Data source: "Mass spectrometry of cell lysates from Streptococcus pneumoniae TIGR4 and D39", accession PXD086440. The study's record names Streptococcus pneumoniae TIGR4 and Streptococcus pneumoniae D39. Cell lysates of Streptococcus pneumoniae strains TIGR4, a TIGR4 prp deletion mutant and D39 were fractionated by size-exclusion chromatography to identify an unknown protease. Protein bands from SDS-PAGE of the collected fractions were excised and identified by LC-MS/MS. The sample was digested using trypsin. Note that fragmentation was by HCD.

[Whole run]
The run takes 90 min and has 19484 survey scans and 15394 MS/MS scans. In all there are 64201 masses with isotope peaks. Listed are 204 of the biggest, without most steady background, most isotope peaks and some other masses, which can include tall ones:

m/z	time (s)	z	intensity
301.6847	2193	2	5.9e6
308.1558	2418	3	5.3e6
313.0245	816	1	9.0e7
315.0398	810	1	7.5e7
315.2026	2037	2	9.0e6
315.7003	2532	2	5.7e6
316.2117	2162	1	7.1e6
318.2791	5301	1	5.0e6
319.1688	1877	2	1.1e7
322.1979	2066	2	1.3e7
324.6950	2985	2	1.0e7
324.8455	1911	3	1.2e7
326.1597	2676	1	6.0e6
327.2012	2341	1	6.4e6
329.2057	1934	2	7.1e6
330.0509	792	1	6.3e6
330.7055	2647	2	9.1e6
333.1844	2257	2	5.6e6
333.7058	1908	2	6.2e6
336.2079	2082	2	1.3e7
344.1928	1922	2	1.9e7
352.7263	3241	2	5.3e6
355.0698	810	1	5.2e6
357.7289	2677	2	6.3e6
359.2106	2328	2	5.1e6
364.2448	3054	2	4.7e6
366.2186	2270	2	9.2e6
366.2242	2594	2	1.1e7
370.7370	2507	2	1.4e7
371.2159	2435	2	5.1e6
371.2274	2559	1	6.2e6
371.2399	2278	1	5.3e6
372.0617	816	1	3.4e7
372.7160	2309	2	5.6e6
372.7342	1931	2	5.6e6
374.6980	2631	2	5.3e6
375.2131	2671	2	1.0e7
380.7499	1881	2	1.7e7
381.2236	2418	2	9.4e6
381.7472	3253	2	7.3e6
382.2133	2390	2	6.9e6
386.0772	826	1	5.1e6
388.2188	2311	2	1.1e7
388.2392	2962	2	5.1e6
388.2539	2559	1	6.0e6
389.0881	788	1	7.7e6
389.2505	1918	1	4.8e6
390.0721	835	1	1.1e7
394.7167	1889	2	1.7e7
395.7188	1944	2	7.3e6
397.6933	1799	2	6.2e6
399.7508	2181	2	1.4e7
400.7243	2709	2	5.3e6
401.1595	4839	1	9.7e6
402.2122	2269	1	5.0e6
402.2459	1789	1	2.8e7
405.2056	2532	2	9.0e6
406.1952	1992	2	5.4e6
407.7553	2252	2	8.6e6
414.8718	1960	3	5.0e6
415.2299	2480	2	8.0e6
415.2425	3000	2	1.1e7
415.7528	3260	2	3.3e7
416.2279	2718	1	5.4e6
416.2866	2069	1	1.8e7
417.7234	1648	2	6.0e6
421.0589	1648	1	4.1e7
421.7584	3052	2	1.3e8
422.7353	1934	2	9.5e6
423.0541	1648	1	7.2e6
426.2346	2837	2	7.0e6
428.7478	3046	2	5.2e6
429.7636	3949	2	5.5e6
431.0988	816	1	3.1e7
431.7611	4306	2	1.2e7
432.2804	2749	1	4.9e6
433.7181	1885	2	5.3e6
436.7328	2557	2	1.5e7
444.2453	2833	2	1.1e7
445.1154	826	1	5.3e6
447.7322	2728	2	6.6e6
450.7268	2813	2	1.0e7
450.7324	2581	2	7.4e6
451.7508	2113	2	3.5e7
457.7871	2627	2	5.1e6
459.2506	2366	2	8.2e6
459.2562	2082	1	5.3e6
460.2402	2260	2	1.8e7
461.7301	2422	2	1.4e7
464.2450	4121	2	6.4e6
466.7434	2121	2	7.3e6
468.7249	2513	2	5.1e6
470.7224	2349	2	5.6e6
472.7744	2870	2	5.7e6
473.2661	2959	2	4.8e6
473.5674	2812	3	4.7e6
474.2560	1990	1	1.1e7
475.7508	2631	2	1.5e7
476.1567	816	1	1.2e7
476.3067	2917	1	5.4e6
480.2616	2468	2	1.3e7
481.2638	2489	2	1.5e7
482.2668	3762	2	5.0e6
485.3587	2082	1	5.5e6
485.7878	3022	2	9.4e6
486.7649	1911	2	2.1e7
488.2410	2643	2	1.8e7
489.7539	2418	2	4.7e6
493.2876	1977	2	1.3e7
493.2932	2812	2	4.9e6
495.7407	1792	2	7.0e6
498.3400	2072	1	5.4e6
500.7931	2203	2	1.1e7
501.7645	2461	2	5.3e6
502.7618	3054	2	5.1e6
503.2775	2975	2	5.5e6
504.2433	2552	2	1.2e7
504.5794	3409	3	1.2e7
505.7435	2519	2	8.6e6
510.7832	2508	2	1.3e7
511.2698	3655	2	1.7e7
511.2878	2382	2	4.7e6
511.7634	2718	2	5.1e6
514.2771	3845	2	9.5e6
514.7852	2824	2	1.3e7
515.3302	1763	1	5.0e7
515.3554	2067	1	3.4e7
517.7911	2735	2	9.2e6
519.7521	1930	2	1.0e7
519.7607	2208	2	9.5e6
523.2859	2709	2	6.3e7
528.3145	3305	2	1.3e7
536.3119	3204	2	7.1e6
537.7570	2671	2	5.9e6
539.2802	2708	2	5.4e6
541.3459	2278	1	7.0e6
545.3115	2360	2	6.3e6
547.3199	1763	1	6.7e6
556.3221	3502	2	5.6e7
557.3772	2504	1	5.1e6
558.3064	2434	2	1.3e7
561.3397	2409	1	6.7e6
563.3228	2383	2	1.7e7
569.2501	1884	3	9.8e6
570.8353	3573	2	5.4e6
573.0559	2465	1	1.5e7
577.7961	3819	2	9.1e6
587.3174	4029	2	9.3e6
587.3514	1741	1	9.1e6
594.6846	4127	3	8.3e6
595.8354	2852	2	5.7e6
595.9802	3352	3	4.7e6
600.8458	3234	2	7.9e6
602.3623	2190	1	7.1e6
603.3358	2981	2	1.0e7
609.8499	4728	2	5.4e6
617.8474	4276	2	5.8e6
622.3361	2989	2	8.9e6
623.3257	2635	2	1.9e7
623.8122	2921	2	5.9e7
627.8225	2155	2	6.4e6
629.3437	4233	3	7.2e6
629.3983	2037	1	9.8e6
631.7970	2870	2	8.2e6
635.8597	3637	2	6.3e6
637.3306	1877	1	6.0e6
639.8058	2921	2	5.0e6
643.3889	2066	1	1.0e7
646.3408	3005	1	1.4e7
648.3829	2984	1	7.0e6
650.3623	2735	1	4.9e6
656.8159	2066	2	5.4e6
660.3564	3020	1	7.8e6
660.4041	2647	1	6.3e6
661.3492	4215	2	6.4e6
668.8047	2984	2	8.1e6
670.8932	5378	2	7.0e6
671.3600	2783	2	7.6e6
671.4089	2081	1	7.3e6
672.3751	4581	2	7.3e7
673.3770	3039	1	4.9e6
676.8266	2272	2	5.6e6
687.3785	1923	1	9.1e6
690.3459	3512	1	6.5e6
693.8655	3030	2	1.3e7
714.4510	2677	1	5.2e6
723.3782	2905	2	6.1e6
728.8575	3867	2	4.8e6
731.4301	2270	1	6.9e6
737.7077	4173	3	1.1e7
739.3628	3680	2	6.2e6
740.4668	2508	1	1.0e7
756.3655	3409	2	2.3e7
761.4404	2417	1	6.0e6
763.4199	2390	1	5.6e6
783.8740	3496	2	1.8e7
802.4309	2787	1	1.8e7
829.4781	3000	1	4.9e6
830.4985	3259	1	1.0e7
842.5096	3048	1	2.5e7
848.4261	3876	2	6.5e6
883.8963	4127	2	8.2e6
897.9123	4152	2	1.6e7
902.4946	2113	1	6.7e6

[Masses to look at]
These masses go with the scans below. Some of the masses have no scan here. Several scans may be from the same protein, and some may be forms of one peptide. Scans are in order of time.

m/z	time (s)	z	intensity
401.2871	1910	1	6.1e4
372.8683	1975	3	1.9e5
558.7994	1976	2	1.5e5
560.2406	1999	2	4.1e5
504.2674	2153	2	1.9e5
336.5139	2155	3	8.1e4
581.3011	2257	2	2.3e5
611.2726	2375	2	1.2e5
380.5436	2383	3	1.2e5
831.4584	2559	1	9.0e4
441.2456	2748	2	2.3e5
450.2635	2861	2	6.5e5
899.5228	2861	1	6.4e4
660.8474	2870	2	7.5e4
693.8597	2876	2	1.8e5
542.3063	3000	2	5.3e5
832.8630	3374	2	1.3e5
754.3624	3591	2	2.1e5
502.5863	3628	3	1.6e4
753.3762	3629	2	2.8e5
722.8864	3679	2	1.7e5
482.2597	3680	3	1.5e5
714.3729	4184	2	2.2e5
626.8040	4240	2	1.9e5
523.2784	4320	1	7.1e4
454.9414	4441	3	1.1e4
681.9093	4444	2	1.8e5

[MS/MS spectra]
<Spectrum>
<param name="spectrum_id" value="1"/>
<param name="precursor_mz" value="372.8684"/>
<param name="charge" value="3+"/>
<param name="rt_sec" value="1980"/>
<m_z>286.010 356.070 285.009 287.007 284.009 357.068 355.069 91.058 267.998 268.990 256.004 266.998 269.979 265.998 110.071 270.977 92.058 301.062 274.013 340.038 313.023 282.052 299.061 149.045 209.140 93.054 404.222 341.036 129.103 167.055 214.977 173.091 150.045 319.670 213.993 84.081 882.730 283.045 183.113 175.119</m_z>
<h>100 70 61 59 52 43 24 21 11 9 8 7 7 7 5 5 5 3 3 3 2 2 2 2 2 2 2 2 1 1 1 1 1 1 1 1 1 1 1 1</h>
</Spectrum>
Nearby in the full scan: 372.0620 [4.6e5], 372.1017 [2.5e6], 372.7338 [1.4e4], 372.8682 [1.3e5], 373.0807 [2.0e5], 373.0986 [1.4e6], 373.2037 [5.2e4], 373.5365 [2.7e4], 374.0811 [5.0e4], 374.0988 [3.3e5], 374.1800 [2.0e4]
Peptide matches:
* HVLEPHQTR (90%)
From: Membrane protein insertase YidC 1 (yidC1, Q97NP5)
Peak labels: imm(H) at 110.071, y1 at 175.119, a2 at 209.140, y5++ at 319.670, y3 at 404.222

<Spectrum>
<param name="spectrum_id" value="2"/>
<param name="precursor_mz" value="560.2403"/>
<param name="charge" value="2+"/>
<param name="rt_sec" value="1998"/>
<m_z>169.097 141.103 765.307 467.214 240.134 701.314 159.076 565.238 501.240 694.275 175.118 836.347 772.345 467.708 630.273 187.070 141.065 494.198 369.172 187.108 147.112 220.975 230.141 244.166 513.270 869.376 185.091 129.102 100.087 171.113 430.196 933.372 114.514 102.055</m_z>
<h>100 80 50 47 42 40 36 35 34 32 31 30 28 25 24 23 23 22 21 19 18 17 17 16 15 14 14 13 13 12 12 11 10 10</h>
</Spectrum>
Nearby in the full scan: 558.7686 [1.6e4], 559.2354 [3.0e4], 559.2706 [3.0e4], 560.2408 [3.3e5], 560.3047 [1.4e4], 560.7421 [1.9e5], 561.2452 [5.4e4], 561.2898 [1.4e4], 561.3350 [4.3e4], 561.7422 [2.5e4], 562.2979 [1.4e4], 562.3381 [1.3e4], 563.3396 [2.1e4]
Peptide matches:
* GEPAAEAGM[Oxidation]DR (99%)
From: Uridylate kinase (pyrH, Q04KY1)
Peak labels: imm(E) at 102.055, a2 at 159.076, y1 at 175.118, b2 at 187.070, PAA internal at 240.134, EPAA internal at 369.172, y9++ at 467.214, y4 at 494.198, y5-CH4SO at 501.240, y5 at 565.238, y6 at 694.275, y7-CH4SO at 701.314, y7 at 765.307, y8 at 836.347

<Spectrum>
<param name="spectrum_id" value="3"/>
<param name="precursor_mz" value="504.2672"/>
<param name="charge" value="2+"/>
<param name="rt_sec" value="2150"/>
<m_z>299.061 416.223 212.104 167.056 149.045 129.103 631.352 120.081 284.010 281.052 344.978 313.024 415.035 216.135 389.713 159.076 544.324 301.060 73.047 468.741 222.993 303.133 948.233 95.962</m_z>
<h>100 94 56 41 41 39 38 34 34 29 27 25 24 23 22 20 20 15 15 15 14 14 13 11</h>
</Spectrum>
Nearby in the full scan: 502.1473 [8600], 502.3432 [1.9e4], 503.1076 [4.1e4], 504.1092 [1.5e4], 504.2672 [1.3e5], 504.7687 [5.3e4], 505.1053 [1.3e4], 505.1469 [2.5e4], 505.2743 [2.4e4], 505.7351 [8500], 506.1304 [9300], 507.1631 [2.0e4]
Peptide matches:
* ASAFSKPSGR (99%)
From: Membrane protein insertase YidC 1 (yidC1, Q97NP5)
Peak labels: imm(F) at 120.081, b2 at 159.076, b3-H2O at 212.104, y7++ at 389.713, y4 at 416.223, y9++ at 468.741, y5 at 544.324, y6 at 631.352

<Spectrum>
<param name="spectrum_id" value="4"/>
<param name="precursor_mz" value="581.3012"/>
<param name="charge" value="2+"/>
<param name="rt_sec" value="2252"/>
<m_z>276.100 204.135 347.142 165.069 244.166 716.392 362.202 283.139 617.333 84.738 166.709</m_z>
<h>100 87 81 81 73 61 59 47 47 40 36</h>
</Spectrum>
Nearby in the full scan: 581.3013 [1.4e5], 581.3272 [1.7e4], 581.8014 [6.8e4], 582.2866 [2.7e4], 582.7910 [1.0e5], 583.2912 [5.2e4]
Peptide matches:
* M[Oxidation]QAVVGTTNPK (99%)
From: Oxidoreductase, aldo/keto reductase family protein (SPD_0693, A0A0H2ZLY3)
Peak labels: y2 at 244.166, b2 at 276.100, b3-CH4SO at 283.139, b3 at 347.142, y6 at 617.333, y7 at 716.392

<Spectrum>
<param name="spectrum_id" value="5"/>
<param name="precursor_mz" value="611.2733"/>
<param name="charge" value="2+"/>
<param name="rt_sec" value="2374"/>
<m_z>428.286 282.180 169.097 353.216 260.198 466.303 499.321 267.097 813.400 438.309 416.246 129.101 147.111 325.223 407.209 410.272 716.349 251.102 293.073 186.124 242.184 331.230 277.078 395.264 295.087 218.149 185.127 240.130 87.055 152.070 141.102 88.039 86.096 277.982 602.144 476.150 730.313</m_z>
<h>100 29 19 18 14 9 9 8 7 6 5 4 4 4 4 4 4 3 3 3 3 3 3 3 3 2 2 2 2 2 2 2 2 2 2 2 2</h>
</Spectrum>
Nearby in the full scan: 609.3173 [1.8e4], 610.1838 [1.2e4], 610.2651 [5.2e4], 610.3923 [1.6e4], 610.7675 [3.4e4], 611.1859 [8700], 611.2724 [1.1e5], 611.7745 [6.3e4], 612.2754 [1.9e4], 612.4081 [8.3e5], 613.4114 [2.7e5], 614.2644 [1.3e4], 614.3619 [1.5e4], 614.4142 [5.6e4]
Peptide matches: no confident match

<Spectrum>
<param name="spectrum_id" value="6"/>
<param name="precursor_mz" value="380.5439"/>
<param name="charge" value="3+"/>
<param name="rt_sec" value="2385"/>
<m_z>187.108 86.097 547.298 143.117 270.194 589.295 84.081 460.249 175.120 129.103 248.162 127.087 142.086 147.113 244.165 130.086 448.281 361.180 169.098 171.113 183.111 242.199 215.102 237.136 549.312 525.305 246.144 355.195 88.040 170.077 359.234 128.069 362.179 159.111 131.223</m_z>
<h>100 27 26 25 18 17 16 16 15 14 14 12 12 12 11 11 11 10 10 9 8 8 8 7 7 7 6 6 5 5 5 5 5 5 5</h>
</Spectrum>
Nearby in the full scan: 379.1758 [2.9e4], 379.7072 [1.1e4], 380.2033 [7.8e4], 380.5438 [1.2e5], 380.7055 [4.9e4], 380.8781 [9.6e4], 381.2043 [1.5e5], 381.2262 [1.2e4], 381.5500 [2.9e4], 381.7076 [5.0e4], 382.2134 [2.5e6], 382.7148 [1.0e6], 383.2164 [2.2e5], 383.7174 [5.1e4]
Peptide matches: unknown

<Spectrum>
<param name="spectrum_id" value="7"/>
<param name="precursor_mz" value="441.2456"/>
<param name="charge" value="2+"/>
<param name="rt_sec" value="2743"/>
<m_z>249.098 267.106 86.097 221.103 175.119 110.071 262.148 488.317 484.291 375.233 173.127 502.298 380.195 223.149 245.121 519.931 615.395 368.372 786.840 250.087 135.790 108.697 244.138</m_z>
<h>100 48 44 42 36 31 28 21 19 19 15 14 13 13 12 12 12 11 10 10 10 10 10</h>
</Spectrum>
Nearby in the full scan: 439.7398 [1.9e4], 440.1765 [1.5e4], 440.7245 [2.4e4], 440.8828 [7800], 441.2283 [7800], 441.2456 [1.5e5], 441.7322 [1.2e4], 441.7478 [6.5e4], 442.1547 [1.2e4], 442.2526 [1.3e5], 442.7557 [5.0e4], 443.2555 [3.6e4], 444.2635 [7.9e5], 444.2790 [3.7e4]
Peptide matches:
* EHILDVR (80%)
From: Uncharacterized protein (SAMEA2467332_01508, A0A4J1T876), if the peptide is right
Peak labels: imm(L/I) at 86.097, imm(H) at 110.071, y1 at 175.119, b2-H2O at 249.098, b2 at 267.106, b3 at 380.195, y4-H2O at 484.291, y4 at 502.298

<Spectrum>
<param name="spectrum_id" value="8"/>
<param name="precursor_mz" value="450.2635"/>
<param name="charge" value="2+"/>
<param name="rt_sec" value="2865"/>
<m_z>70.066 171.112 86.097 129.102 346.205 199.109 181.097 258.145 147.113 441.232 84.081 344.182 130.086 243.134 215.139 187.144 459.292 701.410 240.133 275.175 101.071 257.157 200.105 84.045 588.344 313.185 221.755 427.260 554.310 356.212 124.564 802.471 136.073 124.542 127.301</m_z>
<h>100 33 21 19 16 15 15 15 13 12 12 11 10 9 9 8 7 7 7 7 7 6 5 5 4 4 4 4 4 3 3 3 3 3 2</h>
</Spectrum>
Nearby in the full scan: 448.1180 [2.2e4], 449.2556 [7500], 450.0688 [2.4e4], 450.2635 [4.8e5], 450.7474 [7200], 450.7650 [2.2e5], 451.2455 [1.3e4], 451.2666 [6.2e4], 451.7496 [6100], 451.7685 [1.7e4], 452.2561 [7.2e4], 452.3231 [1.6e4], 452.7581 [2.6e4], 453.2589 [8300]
Peptide matches:
* PTLEIAQK (99%)
From: Tyrosine-protein kinase CpsD (cpsD, Q9AHD2)
Peak labels: imm(P) at 70.066, imm(E-H2O) at 84.045, imm(K-NH3) at 84.081, imm(L/I) at 86.097, imm(Q) at 101.071, y1-H2O at 129.102, y1-NH3 at 130.086, y1 at 147.113, a2 at 171.112, b2-H2O at 181.097, TL-CO internal at 187.144, b2 at 199.109, AQ internal at 200.105, TL internal at 215.139, LE internal at 243.134, y2-NH3 at 258.145, y2 at 275.175, IAQ internal at 313.185, TLE internal at 344.182, y3 at 346.205, b4 at 441.232, y4 at 459.292, b5 at 554.310, y5 at 588.344, y6 at 701.410, y7 at 802.471

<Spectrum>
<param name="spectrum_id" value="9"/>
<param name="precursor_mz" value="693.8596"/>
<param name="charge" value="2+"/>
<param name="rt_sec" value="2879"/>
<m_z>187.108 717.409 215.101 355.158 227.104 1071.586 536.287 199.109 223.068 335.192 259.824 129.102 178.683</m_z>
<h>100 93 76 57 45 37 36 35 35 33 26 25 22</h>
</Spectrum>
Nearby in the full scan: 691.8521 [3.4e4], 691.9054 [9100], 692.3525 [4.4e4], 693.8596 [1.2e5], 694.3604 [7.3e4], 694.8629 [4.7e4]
Peptide matches:
* DVTPEQPTAITSK (90%)
From: Membrane protein insertase YidC 1 (yidC1, Q97NP5)
Peak labels: y1-H2O at 129.102, a2 at 187.108, TP internal at 199.109, b2 at 215.101, PE internal at 227.104, y3 at 335.192, y10++ at 536.287, y7 at 717.409, y10 at 1071.586

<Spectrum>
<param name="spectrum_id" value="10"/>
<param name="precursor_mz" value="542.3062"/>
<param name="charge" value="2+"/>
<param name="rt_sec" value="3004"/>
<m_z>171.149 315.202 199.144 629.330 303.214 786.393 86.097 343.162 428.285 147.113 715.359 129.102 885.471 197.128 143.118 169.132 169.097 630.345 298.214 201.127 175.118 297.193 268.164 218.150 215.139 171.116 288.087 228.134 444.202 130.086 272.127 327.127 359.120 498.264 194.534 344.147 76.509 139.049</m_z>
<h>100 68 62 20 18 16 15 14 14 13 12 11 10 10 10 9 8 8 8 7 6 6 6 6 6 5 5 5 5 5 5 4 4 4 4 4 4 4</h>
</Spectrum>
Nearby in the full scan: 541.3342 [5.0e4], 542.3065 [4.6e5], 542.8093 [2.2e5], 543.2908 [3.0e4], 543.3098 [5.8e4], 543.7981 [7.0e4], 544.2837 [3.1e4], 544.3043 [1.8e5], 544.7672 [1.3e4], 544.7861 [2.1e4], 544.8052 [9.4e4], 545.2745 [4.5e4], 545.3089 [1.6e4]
Peptide matches:
* VVVAGDDLPAK (99%)
From: a variant or close relative of Holliday junction branch migration complex subunit RuvA (ruvA, Q04MQ9)
Peak labels: imm(L/I) at 86.097, y1-H2O at 129.102, y1-NH3 at 130.086, y1 at 147.113, PA internal at 169.097, a2 at 171.149, b2 at 199.144, y2-NH3 at 201.127, y2 at 218.150, VAG internal at 228.134, y3-H2O at 297.193, b3 at 298.214, y3 at 315.202, VAGD internal at 343.162, DDL internal at 344.147, AGDD internal at 359.120, y4 at 428.285, y7 at 715.359, y8 at 786.393, y9 at 885.471

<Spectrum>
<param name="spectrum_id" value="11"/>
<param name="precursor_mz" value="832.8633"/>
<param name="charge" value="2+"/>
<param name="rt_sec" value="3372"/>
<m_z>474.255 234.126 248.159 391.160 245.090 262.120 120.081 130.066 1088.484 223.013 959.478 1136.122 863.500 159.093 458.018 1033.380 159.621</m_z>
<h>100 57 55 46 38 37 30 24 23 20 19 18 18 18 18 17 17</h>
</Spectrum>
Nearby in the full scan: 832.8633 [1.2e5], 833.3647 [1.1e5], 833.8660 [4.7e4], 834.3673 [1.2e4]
Peptide matches:
* NFEWENENGAPETK (90%)
From: Uncharacterized protein (SPD_1389, A0A0H2ZLK3)
Peak labels: imm(F) at 120.081, imm(W) at 159.093, a2 at 234.126, b2-NH3 at 245.090, y2 at 248.159, b2 at 262.120, b3 at 391.160, y4 at 474.255, y10 at 1088.484

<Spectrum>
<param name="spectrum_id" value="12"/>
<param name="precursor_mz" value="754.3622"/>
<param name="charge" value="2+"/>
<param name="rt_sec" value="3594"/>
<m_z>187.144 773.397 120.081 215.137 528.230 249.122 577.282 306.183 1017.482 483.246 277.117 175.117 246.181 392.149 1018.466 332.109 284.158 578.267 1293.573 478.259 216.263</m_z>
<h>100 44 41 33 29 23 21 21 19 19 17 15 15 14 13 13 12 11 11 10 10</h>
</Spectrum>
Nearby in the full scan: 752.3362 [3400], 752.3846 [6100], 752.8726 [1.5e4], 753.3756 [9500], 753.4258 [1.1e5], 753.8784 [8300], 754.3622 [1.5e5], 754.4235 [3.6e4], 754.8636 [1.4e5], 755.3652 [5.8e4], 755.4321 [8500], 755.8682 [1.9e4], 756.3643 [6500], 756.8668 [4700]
Peptide matches:
* TIFEDEPVSEDVK (99%)
From: Regulator of chromosome segregation (rocS, A0A0H2ZKY7)
Peak labels: imm(F) at 120.081, a2 at 187.144, b2 at 215.137, y2 at 246.181, FE-CO internal at 249.122, FE internal at 277.117, PVS internal at 284.158, SED internal at 332.109, PVSED internal at 528.230, y5 at 577.282, y7 at 773.397, y9 at 1017.482, b9 at 1018.466, y11 at 1293.573

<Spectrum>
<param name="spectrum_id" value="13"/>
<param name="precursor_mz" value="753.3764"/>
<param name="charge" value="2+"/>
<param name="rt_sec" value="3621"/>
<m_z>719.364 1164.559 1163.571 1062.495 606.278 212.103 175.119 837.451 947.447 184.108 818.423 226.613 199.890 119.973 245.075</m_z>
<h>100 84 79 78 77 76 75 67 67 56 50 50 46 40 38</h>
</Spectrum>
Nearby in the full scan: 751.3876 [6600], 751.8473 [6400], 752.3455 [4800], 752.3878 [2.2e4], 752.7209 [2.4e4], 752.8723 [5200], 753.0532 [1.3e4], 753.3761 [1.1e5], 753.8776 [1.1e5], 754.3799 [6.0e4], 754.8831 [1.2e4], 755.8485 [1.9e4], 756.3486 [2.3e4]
Peptide matches:
* QTITDEVLNTTDR (99%)
From: Uncharacterized protein (SPD_0462, A0A0H2ZP80)
Peak labels: y1 at 175.119, b2-H2O at 212.103, DE internal at 245.075, y5 at 606.278, y6 at 719.364, y7 at 818.423, y9 at 1062.495, y10 at 1163.571

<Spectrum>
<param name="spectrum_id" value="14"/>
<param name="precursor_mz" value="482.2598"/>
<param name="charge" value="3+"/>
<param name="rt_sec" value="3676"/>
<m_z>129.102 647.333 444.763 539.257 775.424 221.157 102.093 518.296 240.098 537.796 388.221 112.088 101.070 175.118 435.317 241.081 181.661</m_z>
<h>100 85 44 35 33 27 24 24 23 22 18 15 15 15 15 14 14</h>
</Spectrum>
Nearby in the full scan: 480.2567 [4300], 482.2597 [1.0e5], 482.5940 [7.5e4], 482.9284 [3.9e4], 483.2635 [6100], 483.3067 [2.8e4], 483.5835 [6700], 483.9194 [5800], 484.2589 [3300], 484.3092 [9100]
Peptide matches:
* QEIADLKEELTR (99%)
From: Cell cycle protein GpsB (gpsB, Q04M95)
Peak labels: a1 at 101.070, imm(R-NH3) at 112.088, y1 at 175.118, b2-H2O at 240.098, b2-NH3 at 241.081, y6++ at 388.221, y7++ at 444.763, y4 at 518.296, y9++ at 537.796, y5 at 647.333

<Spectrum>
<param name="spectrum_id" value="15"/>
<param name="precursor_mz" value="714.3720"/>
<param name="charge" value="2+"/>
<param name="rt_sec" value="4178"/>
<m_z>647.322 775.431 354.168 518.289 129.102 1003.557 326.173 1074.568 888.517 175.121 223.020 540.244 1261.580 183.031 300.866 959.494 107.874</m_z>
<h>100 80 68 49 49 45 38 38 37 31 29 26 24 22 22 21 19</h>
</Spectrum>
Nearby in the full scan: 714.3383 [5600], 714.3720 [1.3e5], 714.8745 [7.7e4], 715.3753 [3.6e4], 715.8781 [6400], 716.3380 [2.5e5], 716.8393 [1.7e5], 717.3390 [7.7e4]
Peptide matches:
* [Gln->pyro-Glu]-QEIADLKEELTR (99%)
From: Cell cycle protein GpsB (gpsB, Q04M95)
Peak labels: y1 at 175.121, a3 at 326.173, b3 at 354.168, y4 at 518.289, y6 at 775.431, y7 at 888.517, y8 at 1003.557, y9 at 1074.568

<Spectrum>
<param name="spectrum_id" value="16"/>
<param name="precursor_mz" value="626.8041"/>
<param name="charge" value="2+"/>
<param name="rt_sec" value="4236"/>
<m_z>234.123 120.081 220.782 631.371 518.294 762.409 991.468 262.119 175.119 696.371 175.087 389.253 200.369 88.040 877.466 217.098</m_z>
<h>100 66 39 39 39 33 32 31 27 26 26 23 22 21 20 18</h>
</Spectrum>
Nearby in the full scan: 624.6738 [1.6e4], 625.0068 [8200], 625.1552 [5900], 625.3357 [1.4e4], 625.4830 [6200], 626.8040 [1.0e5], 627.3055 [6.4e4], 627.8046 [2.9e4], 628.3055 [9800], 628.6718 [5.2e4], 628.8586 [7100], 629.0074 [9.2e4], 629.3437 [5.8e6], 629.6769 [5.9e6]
Peptide matches:
* NFNDMIETLR (99%)
From: Tyrosine-protein kinase CpsD (cpsD, Q9AHD2)
Peak labels: imm(D) at 88.040, imm(F) at 120.081, y1 at 175.119, a2 at 234.123, b2 at 262.119, y3 at 389.253, y4 at 518.294, y5 at 631.371, y6 at 762.409, y8 at 991.468

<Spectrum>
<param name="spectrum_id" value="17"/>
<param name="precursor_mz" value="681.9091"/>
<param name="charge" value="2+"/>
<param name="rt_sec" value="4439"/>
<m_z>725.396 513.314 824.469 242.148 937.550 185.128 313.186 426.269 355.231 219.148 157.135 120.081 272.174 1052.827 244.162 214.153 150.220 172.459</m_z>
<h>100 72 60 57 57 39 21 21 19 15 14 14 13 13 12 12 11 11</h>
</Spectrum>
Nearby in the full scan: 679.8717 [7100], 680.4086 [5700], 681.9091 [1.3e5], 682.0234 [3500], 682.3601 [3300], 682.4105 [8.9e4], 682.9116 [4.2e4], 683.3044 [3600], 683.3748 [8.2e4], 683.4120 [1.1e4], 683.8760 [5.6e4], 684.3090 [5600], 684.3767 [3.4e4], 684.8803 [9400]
Peptide matches:
* IALQIVPDLQPR (99%)
From: Homoserine kinase (thrB, Q04JY7)
Peak labels: a2 at 157.135, b2 at 185.128, LQ internal at 242.148, y2 at 272.174, ALQ internal at 313.186, b4 at 426.269, y4 at 513.314, y6 at 725.396, y7 at 824.469, y8 at 937.550

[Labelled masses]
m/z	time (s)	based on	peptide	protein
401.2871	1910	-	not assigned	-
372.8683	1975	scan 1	HVLEPHQTR	yidC1
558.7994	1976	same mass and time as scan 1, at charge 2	HVLEPHQTR	yidC1
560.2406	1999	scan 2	GEPAAEAGM[Oxidation]DR	pyrH
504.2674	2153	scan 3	ASAFSKPSGR	yidC1
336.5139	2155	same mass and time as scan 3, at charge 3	ASAFSKPSGR	yidC1
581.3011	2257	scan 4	M[Oxidation]QAVVGTTNPK	Oxidoreductase, aldo/keto reductase family protein (A0A0H2ZLY3)
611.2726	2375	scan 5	not assigned	-
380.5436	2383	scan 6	not assigned	-
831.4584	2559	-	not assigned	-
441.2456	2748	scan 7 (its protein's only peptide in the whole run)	EHILDVR (uncertain)	Uncharacterized protein (A0A4J1T876), if the peptide is right (rests on one peptide)
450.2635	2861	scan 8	PTLEIAQK	cpsD
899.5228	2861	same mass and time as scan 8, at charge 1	PTLEIAQK	cpsD
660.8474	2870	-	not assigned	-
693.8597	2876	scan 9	DVTPEQPTAITSK	yidC1
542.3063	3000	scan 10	VVVAGDDLPAK	a variant or close relative of ruvA
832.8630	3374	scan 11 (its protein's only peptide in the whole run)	NFEWENENGAPETK	Uncharacterized protein (A0A0H2ZLK3) (rests on one peptide)
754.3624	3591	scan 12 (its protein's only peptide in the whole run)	TIFEDEPVSEDVK	rocS (rests on one peptide)
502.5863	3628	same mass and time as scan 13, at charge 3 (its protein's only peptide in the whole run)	QTITDEVLNTTDR	Uncharacterized protein (A0A0H2ZP80) (rests on one peptide)
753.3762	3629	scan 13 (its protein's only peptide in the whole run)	QTITDEVLNTTDR	Uncharacterized protein (A0A0H2ZP80) (rests on one peptide)
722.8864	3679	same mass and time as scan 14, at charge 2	QEIADLKEELTR	gpsB
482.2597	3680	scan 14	QEIADLKEELTR	gpsB
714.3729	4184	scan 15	[Gln->pyro-Glu]-QEIADLKEELTR	gpsB
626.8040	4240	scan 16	NFNDMIETLR	cpsD
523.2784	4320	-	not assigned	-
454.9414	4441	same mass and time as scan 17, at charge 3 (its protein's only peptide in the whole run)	IALQIVPDLQPR	thrB (rests on one peptide)
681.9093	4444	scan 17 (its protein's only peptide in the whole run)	IALQIVPDLQPR	thrB (rests on one peptide)

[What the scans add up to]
- Scans 1, 3 and 9: 3 peptides of Membrane protein insertase YidC 1 (yidC1, Q97NP5). These scans cover residues 98-106, 271-280 and 282-294 of its 308 residues.
- Scans 8 and 16: 2 peptides of Tyrosine-protein kinase CpsD (cpsD, Q9AHD2). These scans cover residues 2-9 and 134-143 of its 227 residues.